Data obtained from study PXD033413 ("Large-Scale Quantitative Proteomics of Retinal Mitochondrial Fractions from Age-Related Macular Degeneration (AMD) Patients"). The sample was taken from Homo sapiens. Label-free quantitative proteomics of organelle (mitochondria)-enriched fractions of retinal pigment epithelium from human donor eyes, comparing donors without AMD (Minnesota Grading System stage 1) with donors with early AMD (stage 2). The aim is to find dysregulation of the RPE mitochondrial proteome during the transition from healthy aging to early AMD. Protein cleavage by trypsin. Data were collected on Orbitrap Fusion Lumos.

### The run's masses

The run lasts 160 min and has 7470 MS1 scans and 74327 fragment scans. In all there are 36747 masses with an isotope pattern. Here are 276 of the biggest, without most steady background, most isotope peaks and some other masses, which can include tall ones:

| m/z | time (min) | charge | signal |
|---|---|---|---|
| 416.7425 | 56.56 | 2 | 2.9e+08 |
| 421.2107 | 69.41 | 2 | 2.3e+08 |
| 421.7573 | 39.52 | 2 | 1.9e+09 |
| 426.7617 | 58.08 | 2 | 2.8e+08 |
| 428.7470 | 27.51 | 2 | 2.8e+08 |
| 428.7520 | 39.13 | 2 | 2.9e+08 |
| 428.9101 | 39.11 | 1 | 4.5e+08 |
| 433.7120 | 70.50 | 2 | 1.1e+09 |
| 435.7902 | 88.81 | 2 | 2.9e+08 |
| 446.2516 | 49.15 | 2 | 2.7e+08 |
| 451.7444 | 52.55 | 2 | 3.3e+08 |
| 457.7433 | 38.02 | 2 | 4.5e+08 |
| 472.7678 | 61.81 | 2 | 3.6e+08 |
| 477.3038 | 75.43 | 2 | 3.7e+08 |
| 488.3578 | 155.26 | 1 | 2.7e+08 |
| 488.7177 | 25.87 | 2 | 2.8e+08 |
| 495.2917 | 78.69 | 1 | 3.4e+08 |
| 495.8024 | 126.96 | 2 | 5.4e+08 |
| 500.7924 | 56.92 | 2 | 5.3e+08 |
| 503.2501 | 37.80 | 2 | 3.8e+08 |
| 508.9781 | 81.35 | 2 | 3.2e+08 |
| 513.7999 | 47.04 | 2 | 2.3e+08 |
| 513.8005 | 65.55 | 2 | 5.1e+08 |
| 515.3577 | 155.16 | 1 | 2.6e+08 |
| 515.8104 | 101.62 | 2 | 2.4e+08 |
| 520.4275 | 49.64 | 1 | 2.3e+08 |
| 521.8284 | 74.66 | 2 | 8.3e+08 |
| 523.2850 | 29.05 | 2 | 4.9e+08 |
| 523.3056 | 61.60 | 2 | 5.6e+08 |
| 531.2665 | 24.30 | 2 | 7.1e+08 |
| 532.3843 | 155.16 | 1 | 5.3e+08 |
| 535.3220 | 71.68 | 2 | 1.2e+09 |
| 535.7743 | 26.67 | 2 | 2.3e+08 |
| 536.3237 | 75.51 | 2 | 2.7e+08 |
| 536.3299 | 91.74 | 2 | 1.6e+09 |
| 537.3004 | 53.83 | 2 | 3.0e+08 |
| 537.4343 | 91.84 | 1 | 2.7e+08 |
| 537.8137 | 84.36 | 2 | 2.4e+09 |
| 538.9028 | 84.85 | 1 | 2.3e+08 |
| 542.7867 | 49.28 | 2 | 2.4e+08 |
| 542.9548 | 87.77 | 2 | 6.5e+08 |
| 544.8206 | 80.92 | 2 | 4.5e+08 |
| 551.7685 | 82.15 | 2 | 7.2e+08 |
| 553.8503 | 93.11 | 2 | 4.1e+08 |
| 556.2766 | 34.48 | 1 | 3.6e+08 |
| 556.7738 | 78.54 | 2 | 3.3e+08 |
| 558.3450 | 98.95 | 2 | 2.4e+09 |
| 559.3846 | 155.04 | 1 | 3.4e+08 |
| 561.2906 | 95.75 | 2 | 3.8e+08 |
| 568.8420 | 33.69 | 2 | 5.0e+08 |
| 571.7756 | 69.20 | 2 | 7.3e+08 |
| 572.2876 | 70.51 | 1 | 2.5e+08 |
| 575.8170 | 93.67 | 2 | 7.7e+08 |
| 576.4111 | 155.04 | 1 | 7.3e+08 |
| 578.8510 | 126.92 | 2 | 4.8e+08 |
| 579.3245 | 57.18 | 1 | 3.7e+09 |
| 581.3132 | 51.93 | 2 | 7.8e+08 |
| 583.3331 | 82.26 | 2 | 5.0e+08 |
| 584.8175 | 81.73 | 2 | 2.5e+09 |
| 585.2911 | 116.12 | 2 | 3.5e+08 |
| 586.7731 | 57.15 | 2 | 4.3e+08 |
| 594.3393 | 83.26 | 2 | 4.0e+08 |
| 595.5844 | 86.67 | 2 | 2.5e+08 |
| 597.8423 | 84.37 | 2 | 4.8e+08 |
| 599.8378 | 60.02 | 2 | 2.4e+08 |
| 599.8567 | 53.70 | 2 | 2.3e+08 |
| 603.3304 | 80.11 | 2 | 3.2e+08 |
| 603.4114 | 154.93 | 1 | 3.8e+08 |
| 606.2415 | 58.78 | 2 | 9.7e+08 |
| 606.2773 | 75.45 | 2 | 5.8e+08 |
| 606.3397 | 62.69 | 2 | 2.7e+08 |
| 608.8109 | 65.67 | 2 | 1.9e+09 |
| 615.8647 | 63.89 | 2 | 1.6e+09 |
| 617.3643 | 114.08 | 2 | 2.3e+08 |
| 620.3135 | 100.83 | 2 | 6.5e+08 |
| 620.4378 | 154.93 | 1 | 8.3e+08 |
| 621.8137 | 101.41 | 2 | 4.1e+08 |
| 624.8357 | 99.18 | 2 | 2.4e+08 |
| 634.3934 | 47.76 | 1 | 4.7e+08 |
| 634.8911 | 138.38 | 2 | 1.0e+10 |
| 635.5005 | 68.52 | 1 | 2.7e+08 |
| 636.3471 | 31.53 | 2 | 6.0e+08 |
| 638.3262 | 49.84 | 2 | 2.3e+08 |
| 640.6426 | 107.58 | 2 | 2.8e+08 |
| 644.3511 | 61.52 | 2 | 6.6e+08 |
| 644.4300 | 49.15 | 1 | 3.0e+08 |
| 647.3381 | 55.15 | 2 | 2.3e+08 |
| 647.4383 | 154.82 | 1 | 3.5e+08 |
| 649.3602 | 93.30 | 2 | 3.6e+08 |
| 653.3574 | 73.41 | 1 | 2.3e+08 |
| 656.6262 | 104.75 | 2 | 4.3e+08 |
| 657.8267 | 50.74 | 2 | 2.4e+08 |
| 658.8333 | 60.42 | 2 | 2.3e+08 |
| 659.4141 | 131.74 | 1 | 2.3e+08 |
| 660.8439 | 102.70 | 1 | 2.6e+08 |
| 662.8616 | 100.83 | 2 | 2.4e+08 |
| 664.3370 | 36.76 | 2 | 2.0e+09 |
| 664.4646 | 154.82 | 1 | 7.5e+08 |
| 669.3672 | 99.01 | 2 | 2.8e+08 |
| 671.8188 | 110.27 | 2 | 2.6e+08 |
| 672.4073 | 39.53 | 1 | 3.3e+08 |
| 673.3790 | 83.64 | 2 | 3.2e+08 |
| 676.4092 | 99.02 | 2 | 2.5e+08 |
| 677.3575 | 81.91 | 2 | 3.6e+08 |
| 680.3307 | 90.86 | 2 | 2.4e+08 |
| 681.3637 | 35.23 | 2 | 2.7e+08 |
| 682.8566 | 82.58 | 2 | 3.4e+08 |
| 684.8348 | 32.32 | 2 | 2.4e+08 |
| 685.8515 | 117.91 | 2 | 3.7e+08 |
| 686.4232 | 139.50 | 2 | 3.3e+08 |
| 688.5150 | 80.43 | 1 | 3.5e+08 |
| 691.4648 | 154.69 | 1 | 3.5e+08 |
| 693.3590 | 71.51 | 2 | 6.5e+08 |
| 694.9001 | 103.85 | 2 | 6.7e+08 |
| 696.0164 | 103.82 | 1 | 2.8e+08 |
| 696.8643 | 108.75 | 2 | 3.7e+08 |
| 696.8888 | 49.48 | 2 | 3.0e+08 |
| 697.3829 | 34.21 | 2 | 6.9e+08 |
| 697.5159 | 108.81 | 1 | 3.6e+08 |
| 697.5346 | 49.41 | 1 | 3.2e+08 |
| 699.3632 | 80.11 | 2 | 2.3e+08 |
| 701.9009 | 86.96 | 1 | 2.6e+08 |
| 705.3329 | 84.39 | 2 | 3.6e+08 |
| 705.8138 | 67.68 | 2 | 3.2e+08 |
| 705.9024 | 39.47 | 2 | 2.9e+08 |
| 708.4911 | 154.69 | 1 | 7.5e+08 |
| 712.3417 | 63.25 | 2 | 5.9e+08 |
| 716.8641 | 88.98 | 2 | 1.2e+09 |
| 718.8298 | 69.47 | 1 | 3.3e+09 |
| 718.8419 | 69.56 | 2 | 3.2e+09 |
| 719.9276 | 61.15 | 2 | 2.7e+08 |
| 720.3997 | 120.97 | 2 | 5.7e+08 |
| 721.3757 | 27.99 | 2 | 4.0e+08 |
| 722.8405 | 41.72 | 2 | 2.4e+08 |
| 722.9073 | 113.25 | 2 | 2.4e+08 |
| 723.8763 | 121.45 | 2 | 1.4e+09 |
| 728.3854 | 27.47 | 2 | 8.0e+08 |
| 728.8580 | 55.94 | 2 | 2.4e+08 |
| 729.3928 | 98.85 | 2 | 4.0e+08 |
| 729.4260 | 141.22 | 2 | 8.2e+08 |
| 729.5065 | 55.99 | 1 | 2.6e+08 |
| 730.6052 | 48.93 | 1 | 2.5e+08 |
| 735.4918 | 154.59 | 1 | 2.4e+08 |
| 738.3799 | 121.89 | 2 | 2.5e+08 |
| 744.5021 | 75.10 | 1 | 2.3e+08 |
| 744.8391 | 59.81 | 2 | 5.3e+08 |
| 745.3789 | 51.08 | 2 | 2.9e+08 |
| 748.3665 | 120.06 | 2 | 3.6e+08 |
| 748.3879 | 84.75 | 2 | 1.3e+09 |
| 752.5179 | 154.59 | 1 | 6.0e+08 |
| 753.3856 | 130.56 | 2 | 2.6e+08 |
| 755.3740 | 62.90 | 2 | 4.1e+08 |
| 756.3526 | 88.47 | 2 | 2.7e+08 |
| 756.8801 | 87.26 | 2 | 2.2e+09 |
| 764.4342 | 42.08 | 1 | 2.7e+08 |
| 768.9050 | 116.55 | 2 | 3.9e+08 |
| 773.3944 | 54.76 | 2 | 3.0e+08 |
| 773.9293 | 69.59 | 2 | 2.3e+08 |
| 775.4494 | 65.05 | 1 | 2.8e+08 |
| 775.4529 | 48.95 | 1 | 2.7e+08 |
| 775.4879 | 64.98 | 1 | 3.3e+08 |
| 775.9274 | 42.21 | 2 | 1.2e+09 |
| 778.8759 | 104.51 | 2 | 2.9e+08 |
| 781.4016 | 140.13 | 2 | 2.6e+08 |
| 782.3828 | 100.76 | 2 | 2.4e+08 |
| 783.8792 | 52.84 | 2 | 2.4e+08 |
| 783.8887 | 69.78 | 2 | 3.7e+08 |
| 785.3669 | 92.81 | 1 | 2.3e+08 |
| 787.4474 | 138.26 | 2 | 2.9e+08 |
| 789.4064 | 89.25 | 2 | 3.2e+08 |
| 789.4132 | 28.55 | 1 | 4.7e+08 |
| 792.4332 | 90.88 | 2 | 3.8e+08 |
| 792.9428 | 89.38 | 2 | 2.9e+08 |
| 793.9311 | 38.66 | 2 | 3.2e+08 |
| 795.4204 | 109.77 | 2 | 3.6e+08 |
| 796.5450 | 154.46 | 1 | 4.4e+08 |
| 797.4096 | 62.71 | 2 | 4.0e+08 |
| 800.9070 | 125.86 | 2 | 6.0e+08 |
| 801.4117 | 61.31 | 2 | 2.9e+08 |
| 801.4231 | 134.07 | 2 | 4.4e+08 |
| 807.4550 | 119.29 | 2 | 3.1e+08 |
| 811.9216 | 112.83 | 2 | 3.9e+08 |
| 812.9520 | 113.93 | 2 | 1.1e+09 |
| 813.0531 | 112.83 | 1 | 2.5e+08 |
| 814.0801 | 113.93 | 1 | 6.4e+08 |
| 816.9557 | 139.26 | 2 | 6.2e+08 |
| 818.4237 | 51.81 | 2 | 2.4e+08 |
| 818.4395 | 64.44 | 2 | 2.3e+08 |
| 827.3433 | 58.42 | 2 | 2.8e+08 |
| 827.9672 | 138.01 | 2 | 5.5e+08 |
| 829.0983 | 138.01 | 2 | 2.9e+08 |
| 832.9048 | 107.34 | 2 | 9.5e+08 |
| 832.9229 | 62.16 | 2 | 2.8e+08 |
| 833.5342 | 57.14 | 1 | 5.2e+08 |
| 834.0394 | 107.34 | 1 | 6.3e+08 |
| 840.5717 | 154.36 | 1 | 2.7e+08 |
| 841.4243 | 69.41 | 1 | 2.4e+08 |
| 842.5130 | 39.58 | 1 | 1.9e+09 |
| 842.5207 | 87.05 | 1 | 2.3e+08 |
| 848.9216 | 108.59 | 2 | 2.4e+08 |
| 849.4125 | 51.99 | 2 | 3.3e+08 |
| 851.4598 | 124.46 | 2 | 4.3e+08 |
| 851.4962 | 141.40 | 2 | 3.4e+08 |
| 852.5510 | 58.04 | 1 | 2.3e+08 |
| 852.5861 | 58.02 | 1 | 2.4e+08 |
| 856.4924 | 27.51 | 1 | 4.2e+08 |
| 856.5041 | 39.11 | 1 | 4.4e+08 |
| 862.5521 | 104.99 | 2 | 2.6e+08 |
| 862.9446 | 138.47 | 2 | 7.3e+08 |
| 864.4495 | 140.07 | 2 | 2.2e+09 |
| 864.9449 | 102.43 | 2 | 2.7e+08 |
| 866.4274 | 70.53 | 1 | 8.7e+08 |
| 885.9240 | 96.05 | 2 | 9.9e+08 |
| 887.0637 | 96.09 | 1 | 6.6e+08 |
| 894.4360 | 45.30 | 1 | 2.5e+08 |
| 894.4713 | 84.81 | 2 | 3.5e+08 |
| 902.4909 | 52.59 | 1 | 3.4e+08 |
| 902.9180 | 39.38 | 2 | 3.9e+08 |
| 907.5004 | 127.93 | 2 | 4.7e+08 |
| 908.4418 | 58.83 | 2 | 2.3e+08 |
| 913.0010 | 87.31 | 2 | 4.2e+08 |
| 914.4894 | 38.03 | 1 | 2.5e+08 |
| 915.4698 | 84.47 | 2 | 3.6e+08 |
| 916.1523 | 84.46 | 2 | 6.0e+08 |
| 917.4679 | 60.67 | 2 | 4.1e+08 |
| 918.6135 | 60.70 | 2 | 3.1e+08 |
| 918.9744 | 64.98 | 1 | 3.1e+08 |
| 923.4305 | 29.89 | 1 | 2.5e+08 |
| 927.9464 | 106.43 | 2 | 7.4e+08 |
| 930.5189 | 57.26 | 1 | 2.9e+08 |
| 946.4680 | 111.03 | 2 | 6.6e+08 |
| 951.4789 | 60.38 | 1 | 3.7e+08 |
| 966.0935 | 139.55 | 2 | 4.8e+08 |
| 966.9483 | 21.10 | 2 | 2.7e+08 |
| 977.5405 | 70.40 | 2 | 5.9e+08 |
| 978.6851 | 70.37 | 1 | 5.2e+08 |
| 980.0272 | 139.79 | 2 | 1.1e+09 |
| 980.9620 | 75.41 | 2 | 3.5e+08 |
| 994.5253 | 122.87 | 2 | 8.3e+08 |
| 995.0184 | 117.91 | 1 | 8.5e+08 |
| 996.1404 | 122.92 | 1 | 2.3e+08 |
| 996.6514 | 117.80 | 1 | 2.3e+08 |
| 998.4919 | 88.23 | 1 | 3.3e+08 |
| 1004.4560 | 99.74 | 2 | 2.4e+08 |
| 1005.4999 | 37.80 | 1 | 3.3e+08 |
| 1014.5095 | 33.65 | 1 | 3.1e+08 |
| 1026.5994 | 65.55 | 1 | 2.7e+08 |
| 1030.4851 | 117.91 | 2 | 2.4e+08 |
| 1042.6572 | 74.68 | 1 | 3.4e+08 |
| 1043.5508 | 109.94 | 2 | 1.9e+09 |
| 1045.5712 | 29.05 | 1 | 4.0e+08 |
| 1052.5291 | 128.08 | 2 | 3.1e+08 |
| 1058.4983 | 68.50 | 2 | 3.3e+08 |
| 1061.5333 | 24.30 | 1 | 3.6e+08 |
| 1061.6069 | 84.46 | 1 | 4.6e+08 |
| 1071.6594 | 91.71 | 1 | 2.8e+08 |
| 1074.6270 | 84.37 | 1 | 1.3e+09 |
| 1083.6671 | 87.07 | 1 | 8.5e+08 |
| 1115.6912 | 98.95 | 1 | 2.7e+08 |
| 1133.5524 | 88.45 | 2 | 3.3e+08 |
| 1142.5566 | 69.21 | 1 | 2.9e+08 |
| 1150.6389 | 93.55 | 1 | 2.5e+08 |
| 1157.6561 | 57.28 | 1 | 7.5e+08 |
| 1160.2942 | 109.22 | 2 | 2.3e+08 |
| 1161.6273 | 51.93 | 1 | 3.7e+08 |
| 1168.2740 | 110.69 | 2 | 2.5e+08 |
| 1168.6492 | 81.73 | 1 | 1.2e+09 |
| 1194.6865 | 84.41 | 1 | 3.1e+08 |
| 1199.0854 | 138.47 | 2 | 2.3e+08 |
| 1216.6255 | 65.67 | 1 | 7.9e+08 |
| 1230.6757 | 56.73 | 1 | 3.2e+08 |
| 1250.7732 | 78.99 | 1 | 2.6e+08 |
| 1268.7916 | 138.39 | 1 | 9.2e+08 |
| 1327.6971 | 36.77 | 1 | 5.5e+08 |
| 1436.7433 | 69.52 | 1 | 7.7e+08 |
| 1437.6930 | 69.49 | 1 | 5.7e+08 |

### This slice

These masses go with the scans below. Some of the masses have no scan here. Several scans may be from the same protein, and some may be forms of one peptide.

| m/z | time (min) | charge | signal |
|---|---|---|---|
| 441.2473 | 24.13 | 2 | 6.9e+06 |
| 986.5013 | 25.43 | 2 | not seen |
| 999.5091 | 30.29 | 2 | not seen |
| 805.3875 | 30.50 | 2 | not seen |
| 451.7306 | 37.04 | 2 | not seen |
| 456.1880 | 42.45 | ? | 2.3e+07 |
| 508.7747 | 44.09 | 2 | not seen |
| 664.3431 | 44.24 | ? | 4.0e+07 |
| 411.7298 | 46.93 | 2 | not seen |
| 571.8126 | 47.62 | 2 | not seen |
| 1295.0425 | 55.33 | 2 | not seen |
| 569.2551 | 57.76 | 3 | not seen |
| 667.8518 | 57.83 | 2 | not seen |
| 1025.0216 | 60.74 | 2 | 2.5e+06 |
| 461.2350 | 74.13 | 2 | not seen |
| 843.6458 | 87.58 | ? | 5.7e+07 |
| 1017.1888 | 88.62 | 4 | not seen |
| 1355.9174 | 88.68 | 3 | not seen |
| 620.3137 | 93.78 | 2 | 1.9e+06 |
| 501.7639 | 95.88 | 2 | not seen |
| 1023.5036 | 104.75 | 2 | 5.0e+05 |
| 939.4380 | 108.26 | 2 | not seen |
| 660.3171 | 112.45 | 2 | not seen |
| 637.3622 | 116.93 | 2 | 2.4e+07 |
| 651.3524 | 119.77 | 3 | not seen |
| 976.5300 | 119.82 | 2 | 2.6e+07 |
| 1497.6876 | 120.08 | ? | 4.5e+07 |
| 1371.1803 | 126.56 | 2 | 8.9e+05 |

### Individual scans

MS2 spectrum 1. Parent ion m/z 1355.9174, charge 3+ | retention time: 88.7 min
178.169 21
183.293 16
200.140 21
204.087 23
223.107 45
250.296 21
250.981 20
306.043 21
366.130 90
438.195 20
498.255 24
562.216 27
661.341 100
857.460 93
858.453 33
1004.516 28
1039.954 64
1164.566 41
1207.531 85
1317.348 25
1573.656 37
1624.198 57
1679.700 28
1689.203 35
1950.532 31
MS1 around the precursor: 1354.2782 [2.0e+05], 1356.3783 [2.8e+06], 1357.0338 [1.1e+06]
Rank 1: SYDVNIQTGSNAC(+57.02)NQPTHPNGDC(+57.02)SHFC(+57.02)FPVPNFQR - 60% or anything else - 40%
Annotated peaks: {"223.11": "a2", "366.13": "b3", "562.22": "b5-NH3", "661.34": "y5", "857.46": "y7", "1004.52": "y8", "1039.95": "y17++", "1164.57": "y9", "1207.53": "y20++"}

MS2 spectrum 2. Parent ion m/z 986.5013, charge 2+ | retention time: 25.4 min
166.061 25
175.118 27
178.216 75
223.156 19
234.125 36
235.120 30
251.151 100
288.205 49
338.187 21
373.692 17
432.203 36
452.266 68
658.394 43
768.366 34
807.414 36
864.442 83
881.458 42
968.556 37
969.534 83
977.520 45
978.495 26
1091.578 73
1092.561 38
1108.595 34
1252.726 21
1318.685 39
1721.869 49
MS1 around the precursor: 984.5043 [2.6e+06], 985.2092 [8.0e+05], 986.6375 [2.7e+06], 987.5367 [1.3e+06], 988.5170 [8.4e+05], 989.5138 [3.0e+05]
Rank 1: LHSTSQNINLGPSGNPHAK - 99%
Annotated peaks: {"223.16": "a2", "235.12": "int. PH", "251.15": "b2", "338.19": "b3", "452.27": "y4", "768.37": "b7", "807.41": "y8", "864.44": "y9", "881.46": "b8", "977.52": "y10", "1091.58": "y11", "1108.60": "b10", "1318.69": "y13", "1721.87": "y17"}

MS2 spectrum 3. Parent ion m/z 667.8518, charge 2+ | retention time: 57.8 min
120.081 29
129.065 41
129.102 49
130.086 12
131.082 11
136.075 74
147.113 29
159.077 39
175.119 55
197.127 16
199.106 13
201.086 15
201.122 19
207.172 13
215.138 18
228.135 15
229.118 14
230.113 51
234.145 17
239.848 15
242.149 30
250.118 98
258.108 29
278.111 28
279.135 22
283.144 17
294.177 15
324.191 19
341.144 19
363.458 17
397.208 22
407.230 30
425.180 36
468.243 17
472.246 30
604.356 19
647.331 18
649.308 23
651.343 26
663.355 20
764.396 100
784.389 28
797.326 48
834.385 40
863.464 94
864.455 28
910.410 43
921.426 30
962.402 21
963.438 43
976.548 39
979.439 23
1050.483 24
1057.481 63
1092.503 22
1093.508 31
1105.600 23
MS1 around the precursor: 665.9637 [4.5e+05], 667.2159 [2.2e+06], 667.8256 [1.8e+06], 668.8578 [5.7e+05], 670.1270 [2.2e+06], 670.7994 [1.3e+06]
Rank 1: TGAELVTC(+57.02)GSVLK - 99%
Annotated peaks: {"129.10": "y1-H2O", "130.09": "y1-NH3", "131.08": "a2", "147.11": "y1", "159.08": "b2", "230.11": "b3", "258.11": "int. GAE", "341.14": "b4-H2O", "472.25": "b5", "663.36": "y6", "764.40": "y7", "863.46": "y8", "976.55": "y9", "1057.48": "b11-H2O", "1105.60": "y10"}

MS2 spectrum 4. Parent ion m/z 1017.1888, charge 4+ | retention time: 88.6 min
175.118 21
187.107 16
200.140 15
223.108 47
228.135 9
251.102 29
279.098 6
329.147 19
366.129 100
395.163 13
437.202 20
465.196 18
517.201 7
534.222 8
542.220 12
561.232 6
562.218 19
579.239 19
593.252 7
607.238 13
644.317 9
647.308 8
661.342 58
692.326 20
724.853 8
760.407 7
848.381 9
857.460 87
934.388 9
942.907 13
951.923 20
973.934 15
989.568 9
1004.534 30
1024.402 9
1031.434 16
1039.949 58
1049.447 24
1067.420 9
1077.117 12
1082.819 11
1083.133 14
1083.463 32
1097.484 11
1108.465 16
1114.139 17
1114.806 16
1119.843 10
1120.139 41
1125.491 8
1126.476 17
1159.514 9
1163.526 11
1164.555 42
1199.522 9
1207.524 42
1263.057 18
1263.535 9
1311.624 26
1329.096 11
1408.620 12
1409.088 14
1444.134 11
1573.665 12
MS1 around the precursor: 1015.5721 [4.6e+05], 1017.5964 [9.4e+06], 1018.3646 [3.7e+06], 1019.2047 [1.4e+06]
Rank 1: SYDVNIQTGSNAC(+57.02)NQPTHPNGDC(+57.02)SHFC(+57.02)FPVPNFQR - 99%
Annotated peaks: {"175.12": "y1", "200.14": "int. NI-CO", "223.11": "a2", "228.14": "int. NI", "251.10": "b2", "279.10": "int. YD", "329.15": "int. DVN", "366.13": "b3", "437.20": "a4", "465.20": "b4", "561.23": "b5-H2O", "562.22": "b5-NH3", "579.24": "b5", "644.32": "y5-NH3", "661.34": "y5", "692.33": "b6", "724.85": "y11++", "760.41": "y6", "848.38": "y13++", "857.46": "y7", "934.39": "y15++", "1004.53": "y8", "1031.43": "y17-NH3++", "1039.95": "y17++", "1108.47": "y18++", "1125.49": "y29+++", "1164.56": "y9", "1207.52": "y20++", "1263.06": "y21-NH3++", "1311.62": "y10", "1408.62": "y23++", "1444.13": "y24++"}

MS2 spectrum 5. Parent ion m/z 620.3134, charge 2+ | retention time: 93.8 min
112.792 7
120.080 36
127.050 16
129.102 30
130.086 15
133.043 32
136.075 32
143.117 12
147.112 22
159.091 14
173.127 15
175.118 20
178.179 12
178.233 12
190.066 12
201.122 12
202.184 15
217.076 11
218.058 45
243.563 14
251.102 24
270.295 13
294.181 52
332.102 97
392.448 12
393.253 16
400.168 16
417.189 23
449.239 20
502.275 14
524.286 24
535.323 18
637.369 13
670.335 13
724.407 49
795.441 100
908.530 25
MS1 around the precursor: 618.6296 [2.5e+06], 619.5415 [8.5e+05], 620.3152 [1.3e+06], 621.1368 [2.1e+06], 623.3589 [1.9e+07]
Rank 1: C(+57.02)GNIASIMVFK - 99%
Annotated peaks: {"120.08": "imm(F)", "129.10": "y1-H2O", "130.09": "y1-NH3", "133.04": "a1", "147.11": "y1", "173.13": "int. SI-CO", "190.07": "a2", "201.12": "int. SI", "218.06": "b2", "294.18": "y2", "332.10": "b3", "393.25": "y3", "524.29": "y4", "637.37": "y5", "724.41": "y6", "795.44": "y7", "908.53": "y8"}

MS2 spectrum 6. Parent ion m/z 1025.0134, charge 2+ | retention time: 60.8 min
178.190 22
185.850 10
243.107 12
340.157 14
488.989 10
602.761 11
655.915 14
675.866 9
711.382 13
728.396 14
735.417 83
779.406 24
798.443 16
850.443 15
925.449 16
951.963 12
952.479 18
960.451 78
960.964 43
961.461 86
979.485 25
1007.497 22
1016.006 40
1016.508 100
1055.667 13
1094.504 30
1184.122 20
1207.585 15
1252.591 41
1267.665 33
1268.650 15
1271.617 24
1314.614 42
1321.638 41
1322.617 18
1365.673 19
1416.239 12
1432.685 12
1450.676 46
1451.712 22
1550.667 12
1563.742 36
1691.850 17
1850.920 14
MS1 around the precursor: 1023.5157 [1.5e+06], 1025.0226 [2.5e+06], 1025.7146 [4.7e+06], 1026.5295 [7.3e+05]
Rank 1: KAGTQIENIDEDFRDGLK - 99%
Annotated peaks: {"728.40": "b7", "735.42": "y6", "850.44": "y7", "925.45": "y16++", "951.96": "b17++", "960.96": "y17++", "961.46": "y8-H2O", "979.49": "y8", "1016.01": "p-H2O++", "1016.51": "p-NH3++", "1094.50": "y9", "1207.59": "y10", "1314.61": "b12", "1321.64": "y11", "1432.69": "y12-H2O", "1450.68": "y12", "1563.74": "y13", "1691.85": "y14"}
Probably mixed in: KGSPVSEIGWETPPPESPR (2+, m/z 1025.51): y7 779.41, y11 1252.59, b12 1271.62, y12 1365.67

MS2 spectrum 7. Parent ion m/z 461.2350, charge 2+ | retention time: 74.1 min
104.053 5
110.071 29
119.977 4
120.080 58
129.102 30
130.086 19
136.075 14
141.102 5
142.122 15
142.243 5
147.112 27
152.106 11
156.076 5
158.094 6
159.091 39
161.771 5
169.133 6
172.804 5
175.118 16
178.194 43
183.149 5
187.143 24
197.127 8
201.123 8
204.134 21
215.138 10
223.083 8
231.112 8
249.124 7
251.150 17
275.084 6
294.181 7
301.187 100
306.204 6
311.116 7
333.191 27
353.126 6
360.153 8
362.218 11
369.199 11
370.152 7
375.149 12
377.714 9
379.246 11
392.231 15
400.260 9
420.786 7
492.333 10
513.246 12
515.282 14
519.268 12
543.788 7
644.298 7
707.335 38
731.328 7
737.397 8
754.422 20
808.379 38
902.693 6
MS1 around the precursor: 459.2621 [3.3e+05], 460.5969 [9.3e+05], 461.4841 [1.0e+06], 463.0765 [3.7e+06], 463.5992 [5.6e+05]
Rank 1: LTGMWWK - 98%
Annotated peaks: {"104.05": "imm(M)", "129.10": "y1-H2O", "130.09": "y1-NH3", "147.11": "y1", "159.09": "imm(W)", "187.14": "a2", "197.13": "b2-H2O", "215.14": "b2", "333.19": "y2", "375.15": "int. GMW", "519.27": "y3", "707.34": "y5", "808.38": "y6"}
Probably mixed in: KIHLFDIDVPGK (3+, m/z 461.27): y2 204.13, y3 301.19, b3 379.25, y5 515.28, b6 754.42

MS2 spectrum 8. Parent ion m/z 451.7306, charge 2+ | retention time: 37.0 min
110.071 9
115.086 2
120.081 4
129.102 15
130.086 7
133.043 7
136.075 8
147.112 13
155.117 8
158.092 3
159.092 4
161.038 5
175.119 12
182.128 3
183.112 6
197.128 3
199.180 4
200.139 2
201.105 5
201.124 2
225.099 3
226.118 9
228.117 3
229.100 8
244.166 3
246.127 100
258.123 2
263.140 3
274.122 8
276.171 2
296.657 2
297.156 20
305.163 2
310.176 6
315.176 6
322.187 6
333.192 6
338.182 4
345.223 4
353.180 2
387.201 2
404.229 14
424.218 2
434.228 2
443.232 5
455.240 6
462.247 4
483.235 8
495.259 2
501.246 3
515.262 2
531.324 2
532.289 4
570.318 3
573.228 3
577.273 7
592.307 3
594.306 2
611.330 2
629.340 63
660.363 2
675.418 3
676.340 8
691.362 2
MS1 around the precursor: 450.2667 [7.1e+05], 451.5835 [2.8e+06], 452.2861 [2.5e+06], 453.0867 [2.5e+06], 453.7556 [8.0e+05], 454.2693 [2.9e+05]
Rank 1: C(+57.02)IPQAWK - 99%
Annotated peaks: {"129.10": "y1-H2O", "130.09": "y1-NH3", "133.04": "a1", "147.11": "y1", "159.09": "imm(W)", "226.12": "int. PQ", "246.13": "a2", "258.12": "int. AW", "274.12": "b2", "297.16": "int. PQA", "315.18": "y5++", "333.19": "y2", "387.20": "y3-NH3", "404.23": "y3", "483.24": "int. PQAW", "515.26": "y4-NH3", "532.29": "y4", "629.34": "y5"}

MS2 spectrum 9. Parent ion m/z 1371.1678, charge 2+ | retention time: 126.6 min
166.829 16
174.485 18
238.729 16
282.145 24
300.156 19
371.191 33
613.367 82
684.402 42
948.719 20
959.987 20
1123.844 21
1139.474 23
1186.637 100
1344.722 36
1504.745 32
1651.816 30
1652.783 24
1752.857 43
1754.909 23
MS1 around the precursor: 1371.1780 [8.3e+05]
Rank 1: EGIAISDTTTTFC(+57.02)GTPEYLAPEVIR - 90%
Annotated peaks: {"282.15": "b3-H2O", "300.16": "b3", "371.19": "b4", "613.37": "y5", "684.40": "y6", "1186.64": "y10", "1344.72": "y12", "1504.75": "y13", "1651.82": "y14", "1752.86": "y15"}

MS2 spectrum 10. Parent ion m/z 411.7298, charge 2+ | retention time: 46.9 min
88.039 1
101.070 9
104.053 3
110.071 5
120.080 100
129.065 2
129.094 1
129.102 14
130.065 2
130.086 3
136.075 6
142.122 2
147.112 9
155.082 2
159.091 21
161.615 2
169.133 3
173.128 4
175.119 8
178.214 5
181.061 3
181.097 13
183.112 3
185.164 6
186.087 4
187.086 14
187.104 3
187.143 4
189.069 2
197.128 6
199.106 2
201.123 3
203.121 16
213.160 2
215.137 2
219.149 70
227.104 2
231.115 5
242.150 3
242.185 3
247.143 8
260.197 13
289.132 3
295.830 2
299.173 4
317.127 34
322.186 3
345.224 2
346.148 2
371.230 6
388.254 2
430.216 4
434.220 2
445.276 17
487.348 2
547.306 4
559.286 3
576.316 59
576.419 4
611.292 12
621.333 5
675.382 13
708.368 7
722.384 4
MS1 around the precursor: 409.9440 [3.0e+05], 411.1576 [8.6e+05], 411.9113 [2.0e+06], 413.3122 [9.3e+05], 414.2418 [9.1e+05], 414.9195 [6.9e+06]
Rank 1: FVMGQLK - 99%
Annotated peaks: {"101.07": "imm(Q)", "104.05": "imm(M)", "120.08": "imm(F)", "129.10": "y1-H2O", "130.09": "y1-NH3", "147.11": "y1", "186.09": "int. GQ", "189.07": "int. MG", "203.12": "int. VM-CO", "219.15": "a2", "231.12": "int. VM", "242.15": "int. QL", "242.19": "y2-H2O", "247.14": "b2", "260.20": "y2", "299.17": "int. GQL", "317.13": "int. MGQ", "371.23": "y3-NH3", "388.25": "y3", "445.28": "y4", "559.29": "y5-NH3", "576.32": "y5", "675.38": "y6"}

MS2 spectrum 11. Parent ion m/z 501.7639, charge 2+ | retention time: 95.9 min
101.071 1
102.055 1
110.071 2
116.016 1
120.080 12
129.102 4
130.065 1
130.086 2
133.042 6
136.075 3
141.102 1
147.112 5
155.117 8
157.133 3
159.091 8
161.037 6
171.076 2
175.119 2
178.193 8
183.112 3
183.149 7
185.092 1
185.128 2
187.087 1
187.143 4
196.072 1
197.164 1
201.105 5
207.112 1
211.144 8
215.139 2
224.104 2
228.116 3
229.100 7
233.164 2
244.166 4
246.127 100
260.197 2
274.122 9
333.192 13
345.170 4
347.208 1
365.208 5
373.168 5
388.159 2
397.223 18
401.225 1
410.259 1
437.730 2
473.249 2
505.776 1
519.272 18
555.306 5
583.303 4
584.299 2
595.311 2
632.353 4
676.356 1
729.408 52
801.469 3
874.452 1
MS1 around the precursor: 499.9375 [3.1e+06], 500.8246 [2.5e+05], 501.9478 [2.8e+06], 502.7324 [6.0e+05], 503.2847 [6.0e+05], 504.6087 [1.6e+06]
Rank 1: C(+57.02)IPIWWK - 99%
Annotated peaks: {"129.10": "y1-H2O", "130.09": "y1-NH3", "133.04": "a1", "147.11": "y1", "159.09": "imm(W)", "183.15": "int. IP-CO", "211.14": "int. IP", "246.13": "a2", "274.12": "b2", "333.19": "y2", "345.17": "int. WW-CO", "365.21": "y5++", "373.17": "int. WW", "397.22": "int. PIW", "519.27": "y3", "583.30": "int. PIWW", "632.35": "y4", "729.41": "y5"}

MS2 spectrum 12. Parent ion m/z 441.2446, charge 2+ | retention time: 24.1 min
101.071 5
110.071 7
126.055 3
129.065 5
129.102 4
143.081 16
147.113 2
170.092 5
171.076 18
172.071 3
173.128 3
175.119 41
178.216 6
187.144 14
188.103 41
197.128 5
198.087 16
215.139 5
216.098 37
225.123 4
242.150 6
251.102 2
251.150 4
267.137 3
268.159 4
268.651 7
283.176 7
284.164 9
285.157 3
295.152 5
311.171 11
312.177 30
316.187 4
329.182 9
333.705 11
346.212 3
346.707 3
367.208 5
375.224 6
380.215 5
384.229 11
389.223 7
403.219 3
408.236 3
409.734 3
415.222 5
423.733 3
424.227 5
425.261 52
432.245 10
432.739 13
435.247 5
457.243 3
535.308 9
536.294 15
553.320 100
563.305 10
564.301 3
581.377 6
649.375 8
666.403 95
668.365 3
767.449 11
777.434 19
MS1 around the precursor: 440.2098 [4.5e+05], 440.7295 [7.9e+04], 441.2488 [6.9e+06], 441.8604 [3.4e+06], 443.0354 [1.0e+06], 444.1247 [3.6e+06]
Rank 1: SQISKYR - 35% or anything else - 65%
Annotated peaks: {"101.07": "imm(Q)", "175.12": "y1", "188.10": "a2", "198.09": "b2-H2O", "216.10": "b2", "242.15": "int. QI", "268.16": "y4-H2O++", "268.65": "y4-NH3++", "311.17": "b3-H2O", "329.18": "b3", "333.71": "y5++", "389.22": "y6-NH3++", "432.25": "p-H2O++", "432.74": "p-NH3++", "535.31": "y4-H2O", "536.29": "y4-NH3", "553.32": "y4", "649.38": "y5-NH3", "666.40": "y5", "777.43": "y6-NH3"}

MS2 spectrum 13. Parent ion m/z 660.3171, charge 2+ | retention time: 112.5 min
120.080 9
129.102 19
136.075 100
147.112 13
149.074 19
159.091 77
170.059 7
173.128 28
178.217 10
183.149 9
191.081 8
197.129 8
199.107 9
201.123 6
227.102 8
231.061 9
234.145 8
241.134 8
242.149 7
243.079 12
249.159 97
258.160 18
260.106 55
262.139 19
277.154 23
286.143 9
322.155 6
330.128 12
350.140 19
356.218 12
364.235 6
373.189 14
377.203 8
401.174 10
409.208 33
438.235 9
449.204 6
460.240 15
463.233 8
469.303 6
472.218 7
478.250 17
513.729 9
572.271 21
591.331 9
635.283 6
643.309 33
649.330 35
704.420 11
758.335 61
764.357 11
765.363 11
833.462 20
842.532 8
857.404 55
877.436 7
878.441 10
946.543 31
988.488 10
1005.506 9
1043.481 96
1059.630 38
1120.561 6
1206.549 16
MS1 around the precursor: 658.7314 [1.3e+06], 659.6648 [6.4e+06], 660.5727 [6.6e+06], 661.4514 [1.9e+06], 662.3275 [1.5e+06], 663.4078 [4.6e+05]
Rank 1: LYWVDAYFDK - 99%
Annotated peaks: {"120.08": "imm(F)", "129.10": "y1-H2O", "136.08": "imm(Y)", "147.11": "y1", "159.09": "imm(W)", "249.16": "a2", "262.14": "y2", "277.15": "b2", "322.16": "y5++", "409.21": "y3", "449.20": "int. VDAY", "463.23": "b3", "472.22": "int. WVDA", "513.73": "y8-NH3++", "572.27": "y4", "643.31": "y5", "758.34": "y6", "857.40": "y7", "1043.48": "y8", "1206.55": "y9"}

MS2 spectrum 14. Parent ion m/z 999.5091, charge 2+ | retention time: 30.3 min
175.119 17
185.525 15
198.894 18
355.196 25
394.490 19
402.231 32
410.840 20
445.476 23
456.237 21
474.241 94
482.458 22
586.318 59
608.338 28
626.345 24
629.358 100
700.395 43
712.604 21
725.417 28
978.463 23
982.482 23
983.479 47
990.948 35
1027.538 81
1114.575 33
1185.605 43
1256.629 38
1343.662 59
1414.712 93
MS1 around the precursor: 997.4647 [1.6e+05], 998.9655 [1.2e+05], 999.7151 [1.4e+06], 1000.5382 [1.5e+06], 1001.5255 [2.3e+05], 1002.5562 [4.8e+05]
Rank 1: AALDGGVASAASPESKPSPGTK - 90%
Annotated peaks: {"402.23": "y4", "586.32": "y6", "1027.54": "y10", "1114.58": "y11", "1185.61": "y12", "1256.63": "y13", "1343.66": "y14", "1414.71": "y15"}

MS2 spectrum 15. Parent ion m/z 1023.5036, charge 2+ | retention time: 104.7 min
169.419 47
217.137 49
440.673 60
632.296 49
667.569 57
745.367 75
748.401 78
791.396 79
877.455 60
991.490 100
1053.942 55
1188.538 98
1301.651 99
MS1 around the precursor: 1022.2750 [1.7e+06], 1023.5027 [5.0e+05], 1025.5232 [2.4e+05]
Rank 1: IMYSHLISYFPEYTGPK - 90%
Annotated peaks: {"217.14": "a2", "632.30": "b5", "745.37": "b6", "791.40": "y7", "1188.54": "y10", "1301.65": "y11"}

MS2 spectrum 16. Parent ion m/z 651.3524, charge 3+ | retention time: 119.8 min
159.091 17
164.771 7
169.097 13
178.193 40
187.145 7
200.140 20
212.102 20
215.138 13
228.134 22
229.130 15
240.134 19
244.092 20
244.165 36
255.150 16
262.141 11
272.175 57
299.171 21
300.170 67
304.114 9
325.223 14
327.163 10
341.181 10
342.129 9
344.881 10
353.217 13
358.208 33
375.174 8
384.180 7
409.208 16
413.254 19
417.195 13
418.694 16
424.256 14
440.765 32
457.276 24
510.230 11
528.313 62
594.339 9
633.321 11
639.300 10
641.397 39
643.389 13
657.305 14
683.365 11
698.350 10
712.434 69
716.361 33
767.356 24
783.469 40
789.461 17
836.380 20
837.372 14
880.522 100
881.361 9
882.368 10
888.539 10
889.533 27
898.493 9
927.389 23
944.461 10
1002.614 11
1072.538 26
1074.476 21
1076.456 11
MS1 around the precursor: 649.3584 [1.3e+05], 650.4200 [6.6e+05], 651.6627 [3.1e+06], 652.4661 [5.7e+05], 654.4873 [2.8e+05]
Rank 1: WLISTDLDQPAAIAVNPK - 99%
Annotated peaks: {"159.09": "imm(W)", "169.10": "int. PA", "212.10": "int. NP", "240.13": "int. PAA", "244.09": "int. DQ", "244.17": "y2", "272.18": "a2", "300.17": "b2", "304.11": "int. STD", "341.18": "y3-NH3", "353.22": "int. PAAI", "358.21": "y3", "413.25": "b3", "417.20": "int. ISTD", "424.26": "int. PAAIA", "440.77": "y9++", "457.28": "y4", "528.31": "y5", "641.40": "y6", "698.35": "b6-H2O", "712.43": "y7", "716.36": "b6", "783.47": "y8", "880.52": "y9", "944.46": "b8", "1072.54": "b9"}

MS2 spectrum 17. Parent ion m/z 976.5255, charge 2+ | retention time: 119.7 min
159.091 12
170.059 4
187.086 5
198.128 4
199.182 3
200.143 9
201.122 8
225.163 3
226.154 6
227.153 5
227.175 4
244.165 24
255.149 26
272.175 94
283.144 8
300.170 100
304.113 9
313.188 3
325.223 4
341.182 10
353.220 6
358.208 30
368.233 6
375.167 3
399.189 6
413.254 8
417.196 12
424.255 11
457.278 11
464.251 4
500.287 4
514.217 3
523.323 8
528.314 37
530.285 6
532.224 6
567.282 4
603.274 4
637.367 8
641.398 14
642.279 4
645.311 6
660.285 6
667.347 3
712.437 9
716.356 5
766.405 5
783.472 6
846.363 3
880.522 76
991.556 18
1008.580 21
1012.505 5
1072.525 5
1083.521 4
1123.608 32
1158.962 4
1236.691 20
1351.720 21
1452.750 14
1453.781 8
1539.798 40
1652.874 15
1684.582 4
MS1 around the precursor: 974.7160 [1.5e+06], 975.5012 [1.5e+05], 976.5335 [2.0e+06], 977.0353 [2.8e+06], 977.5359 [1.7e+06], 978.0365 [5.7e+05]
Same neutral mass as scan 16, in a different charge state and at about the same time. Recurring here: scan 16's y2, y3, y4, y5, y6, y7, y8 and y9.
Rank 1: WLISTDLDQPAAIAVNPK - 99%
Annotated peaks: {"159.09": "imm(W)", "199.18": "int. LI-CO", "201.12": "int. IS", "226.15": "y2-H2O", "227.18": "int. LI", "244.17": "y2", "272.18": "a2", "300.17": "b2", "304.11": "int. STD", "341.18": "y3-NH3", "353.22": "int. PAAI", "358.21": "y3", "413.25": "b3", "417.20": "int. ISTD", "424.26": "int. PAAIA", "457.28": "y4", "500.29": "b4", "523.32": "int. PAAIAV", "528.31": "y5", "641.40": "y6", "712.44": "y7", "716.36": "b6", "783.47": "y8", "880.52": "y9", "991.56": "y10-NH3", "1008.58": "y10", "1072.53": "b9", "1123.61": "y11", "1236.69": "y12", "1351.72": "y13", "1539.80": "y15", "1652.87": "y16"}

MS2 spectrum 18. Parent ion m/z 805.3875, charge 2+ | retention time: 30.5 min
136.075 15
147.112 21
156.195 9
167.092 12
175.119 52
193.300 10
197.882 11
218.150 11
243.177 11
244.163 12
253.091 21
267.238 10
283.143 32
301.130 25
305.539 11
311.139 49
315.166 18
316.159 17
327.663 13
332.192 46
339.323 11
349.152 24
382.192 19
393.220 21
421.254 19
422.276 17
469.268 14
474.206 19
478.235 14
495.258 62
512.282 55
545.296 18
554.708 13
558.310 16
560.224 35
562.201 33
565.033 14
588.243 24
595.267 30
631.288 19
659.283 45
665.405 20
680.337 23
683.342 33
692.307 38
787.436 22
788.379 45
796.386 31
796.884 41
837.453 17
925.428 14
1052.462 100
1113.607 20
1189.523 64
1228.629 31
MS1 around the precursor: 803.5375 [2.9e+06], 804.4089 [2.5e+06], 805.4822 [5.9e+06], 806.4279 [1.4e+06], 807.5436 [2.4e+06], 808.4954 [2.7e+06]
Rank 1: LIGHHGAEDATDAFR - 90%
Annotated peaks: {"175.12": "y1", "393.22": "y3", "421.25": "b4", "558.31": "b5", "595.27": "y11++", "680.34": "y6", "692.31": "y13++", "796.39": "p-H2O++", "796.88": "p-NH3++", "1052.46": "y10", "1189.52": "y11"}

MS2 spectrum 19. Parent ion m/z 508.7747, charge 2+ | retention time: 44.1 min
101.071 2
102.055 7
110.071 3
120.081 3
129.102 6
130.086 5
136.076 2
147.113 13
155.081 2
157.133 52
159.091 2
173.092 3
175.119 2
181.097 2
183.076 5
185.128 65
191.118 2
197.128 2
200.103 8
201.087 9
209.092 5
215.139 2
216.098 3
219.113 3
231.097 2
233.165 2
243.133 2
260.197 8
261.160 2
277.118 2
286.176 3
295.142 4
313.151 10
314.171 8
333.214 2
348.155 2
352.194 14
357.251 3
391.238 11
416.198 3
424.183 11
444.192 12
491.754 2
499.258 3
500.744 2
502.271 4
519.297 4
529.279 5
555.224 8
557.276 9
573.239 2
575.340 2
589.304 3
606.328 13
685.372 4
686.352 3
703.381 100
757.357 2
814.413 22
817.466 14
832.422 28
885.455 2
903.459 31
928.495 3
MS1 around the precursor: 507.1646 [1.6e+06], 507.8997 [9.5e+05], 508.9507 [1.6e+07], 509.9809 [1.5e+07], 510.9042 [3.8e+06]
Rank 1: LAEPSQMLK - 99%
Annotated peaks: {"101.07": "imm(Q)", "102.06": "imm(E)", "129.10": "y1-H2O", "130.09": "y1-NH3", "147.11": "y1", "157.13": "a2", "173.09": "int. AE-CO", "183.08": "int. AE-H2O", "185.13": "b2", "201.09": "int. AE", "216.10": "int. SQ", "260.20": "y2", "286.18": "a3", "295.14": "int. PSQ-H2O", "313.15": "int. PSQ", "314.17": "b3", "352.19": "y6++", "391.24": "y3", "444.19": "int. PSQM", "502.27": "y4-NH3", "519.30": "y4", "557.28": "int. PSQML", "589.30": "y5-NH3", "606.33": "y5", "685.37": "y6-H2O", "686.35": "y6-NH3", "703.38": "y6", "757.36": "b7", "814.41": "y7-H2O", "832.42": "y7", "885.46": "y8-H2O", "903.46": "y8"}

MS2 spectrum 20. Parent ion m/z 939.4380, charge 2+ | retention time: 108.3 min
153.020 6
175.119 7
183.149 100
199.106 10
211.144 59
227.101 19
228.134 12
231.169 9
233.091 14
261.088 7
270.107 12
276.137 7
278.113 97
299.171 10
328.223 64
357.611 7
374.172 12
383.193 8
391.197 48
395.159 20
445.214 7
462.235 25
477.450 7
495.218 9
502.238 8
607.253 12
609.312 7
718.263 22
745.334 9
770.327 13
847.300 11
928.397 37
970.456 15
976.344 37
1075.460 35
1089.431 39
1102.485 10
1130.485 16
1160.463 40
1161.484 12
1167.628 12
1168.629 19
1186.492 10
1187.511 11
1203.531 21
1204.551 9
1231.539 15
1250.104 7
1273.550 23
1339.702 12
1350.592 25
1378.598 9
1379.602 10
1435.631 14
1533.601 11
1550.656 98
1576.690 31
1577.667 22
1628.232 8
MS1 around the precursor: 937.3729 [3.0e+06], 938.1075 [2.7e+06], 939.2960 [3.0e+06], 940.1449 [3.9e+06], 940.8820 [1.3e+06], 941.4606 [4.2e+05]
Rank 1: YNLAIEEHC(+57.02)TFGDPIV - 99%
Annotated peaks: {"231.17": "y2", "261.09": "b2-NH3", "270.11": "int. GDP", "278.11": "b2", "299.17": "int. NLA", "328.22": "y3", "374.17": "b3-NH3", "383.19": "int. GDPI", "391.20": "b3", "462.24": "b4", "970.46": "b8", "1130.49": "b9", "1231.54": "b10", "1378.60": "b11", "1379.60": "b11 isotope", "1435.63": "b12", "1550.66": "b13"}
Probably mixed in: GLMPEFQFGTYSESER (2+, m/z 939.42): y1 175.12, y6 770.33, y8 928.40, y9 1075.46, y10 1203.53, y11 1350.59, y13 1576.69

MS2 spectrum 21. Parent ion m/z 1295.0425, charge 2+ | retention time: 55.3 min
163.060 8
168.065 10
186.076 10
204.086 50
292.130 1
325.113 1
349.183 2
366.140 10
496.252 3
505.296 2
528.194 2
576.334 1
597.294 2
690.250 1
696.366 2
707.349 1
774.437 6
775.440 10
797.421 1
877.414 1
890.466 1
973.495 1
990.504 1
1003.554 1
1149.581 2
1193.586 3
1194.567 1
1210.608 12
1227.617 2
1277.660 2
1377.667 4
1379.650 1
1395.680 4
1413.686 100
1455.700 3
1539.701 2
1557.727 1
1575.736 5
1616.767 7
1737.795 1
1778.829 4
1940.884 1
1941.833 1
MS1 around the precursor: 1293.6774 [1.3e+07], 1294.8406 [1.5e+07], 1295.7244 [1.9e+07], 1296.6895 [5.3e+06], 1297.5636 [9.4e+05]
Rank 1: QLHSSPGN(+1419.50)SSR - 90%
Annotated peaks: {"168.07": "ox HexNAc-2H2O", "186.08": "ox HexNAc-H2O", "204.09": "ox HexNAc", "349.18": "y3", "366.14": "ox HexHexNAc", "528.19": "ox Hex2HexNAc", "707.35": "b7", "1575.74": "Y2", "1737.80": "Y3"}

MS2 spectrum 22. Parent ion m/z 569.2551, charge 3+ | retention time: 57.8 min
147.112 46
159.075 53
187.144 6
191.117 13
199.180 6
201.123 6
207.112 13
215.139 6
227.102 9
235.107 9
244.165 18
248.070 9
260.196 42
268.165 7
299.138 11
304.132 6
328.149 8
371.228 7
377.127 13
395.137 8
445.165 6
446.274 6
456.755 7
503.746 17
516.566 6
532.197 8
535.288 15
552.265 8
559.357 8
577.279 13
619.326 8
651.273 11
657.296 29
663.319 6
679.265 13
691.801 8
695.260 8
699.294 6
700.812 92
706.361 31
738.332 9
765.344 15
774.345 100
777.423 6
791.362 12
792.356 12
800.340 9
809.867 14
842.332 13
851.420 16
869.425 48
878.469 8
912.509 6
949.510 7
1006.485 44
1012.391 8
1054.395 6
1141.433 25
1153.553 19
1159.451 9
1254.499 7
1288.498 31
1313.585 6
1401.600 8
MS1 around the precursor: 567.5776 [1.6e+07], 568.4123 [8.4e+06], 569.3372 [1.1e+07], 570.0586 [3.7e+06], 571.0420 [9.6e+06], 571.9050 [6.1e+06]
Rank 1: SAFSC(+57.02)FHYSTEEIK - 99%
Annotated peaks: {"147.11": "y1", "159.08": "b2", "207.11": "int. FS-CO", "235.11": "int. FS", "248.07": "int. SC(+57.02)", "260.20": "y2", "371.23": "y3-H2O", "377.13": "int. FSC(+57.02)-H2O", "395.14": "int. FSC(+57.02)", "445.17": "int. C(+57.02)FH", "503.75": "y8++", "516.57": "y12+++", "532.20": "int. SC(+57.02)FH", "577.28": "y9++", "619.33": "y5", "657.30": "y10++", "691.80": "y11-H2O++", "700.81": "y11++", "706.36": "y6", "765.34": "y12-H2O++", "774.35": "y12++", "809.87": "y13++", "851.42": "y7-H2O", "869.43": "y7", "1006.49": "y8", "1153.55": "y9", "1313.59": "y10"}

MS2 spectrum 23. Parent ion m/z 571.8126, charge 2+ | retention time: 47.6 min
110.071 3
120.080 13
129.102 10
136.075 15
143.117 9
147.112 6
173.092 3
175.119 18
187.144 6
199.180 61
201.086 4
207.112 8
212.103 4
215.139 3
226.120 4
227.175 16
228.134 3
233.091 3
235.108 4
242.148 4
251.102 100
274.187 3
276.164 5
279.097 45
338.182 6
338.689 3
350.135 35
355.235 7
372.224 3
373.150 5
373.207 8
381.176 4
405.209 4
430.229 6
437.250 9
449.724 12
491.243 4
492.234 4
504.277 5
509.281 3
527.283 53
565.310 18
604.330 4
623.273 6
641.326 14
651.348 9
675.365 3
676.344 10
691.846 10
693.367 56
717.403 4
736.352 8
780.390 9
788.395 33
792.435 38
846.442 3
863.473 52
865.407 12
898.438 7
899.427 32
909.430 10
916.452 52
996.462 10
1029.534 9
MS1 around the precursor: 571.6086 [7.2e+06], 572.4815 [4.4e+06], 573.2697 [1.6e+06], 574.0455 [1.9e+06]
Rank 1: IIQFNPGPEK - 99%
Annotated peaks: {"120.08": "imm(F)", "129.10": "y1-H2O", "147.11": "y1", "199.18": "a2", "227.18": "b2", "355.24": "b3", "373.21": "y3", "381.18": "int. PGPE", "430.23": "y4", "449.72": "y8-H2O++", "527.28": "y5", "641.33": "y6", "788.40": "y7", "898.44": "y8-H2O", "899.43": "y8-NH3", "916.45": "y8", "1029.53": "y9"}
Probably mixed in: DYAVQQYVR (2+, m/z 571.28): y1 175.12, y2 274.19, b2 279.10, b3 350.14, y3 437.25, y4 565.31, y5 693.37, y6 792.44, y7 863.47

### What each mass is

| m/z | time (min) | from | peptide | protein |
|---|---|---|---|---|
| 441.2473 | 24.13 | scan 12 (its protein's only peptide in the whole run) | SQISKYR (only a guess) | SPATA31H1, if the peptide is right (rests on one peptide) |
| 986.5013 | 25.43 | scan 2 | LHSTSQNINLGPSGNPHAK | SGK3 |
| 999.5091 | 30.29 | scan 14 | AALDGGVASAASPESKPSPGTK | CRYBG1 |
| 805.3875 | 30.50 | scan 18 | LIGHHGAEDATDAFR | FADS3 |
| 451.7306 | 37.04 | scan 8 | C(+57.02)IPQAWK | LRP2 |
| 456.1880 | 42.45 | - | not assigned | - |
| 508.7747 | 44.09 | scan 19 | LAEPSQMLK | CTNNB1 |
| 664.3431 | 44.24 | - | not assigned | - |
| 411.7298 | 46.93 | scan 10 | FVMGQLK | FADS3 |
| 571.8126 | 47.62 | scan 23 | IIQFNPGPEK | GNPDA1 |
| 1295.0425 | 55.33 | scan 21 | QLHSSPGN(+1419.50)SSR | CRYBG1 |
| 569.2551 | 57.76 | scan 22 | SAFSC(+57.02)FHYSTEEIK | CHCHD4 |
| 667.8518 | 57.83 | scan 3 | TGAELVTC(+57.02)GSVLK | SDF2L1 |
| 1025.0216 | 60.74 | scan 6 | KAGTQIENIDEDFRDGLK | ACTN4 |
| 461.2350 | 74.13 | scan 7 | LTGMWWK | SLC25A23 |
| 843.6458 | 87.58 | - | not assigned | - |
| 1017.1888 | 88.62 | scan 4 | SYDVNIQTGSNAC(+57.02)NQPTHPNGDC(+57.02)SHFC(+57.02)FPVPNFQR | LRP2 |
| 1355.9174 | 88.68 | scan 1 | SYDVNIQTGSNAC(+57.02)NQPTHPNGDC(+57.02)SHFC(+57.02)FPVPNFQR (uncertain) | LRP2, if the peptide is right |
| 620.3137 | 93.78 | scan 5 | C(+57.02)GNIASIMVFK | PPP6C |
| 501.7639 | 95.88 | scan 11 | C(+57.02)IPIWWK | LRP2 |
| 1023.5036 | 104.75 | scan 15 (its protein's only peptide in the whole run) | IMYSHLISYFPEYTGPK | GNA14 (rests on one peptide) |
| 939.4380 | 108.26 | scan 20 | YNLAIEEHC(+57.02)TFGDPIV | CTSZ |
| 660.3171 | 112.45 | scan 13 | LYWVDAYFDK | LRP2 |
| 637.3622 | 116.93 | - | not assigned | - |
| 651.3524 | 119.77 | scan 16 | WLISTDLDQPAAIAVNPK | LRP2 |
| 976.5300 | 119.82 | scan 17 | WLISTDLDQPAAIAVNPK | LRP2 |
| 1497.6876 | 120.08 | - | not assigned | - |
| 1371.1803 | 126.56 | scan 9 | EGIAISDTTTTFC(+57.02)GTPEYLAPEVIR | SGK3 |

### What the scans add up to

- Scans 2 and 9: 2 peptides of Serine/threonine-protein kinase Sgk3 (SGK3, Q96BR1). These scans cover residues 140-158 and 310-334 of its 496 residues.
- Scans 4, 8, 11, 13, 16 and 17: 5 peptides of Low-density lipoprotein receptor-related protein 2 (LRP2, P98164). These scans cover residues 884-893, 962-996, 3525-3531, 3647-3653 and 4178-4195 of its 4655 residues. Scan 1 may belong here too.
- Scans 10 and 18: 2 peptides of Fatty acid desaturase 3 (FADS3, Q9Y5Q0). These scans cover residues 61-75 and 202-208 of its 445 residues.
- Scans 14 and 21: 2 peptides of Beta/gamma crystallin domain-containing protein 1 (CRYBG1, Q9Y4K1). These scans cover residues 254-264 and 472-493 of its 2131 residues.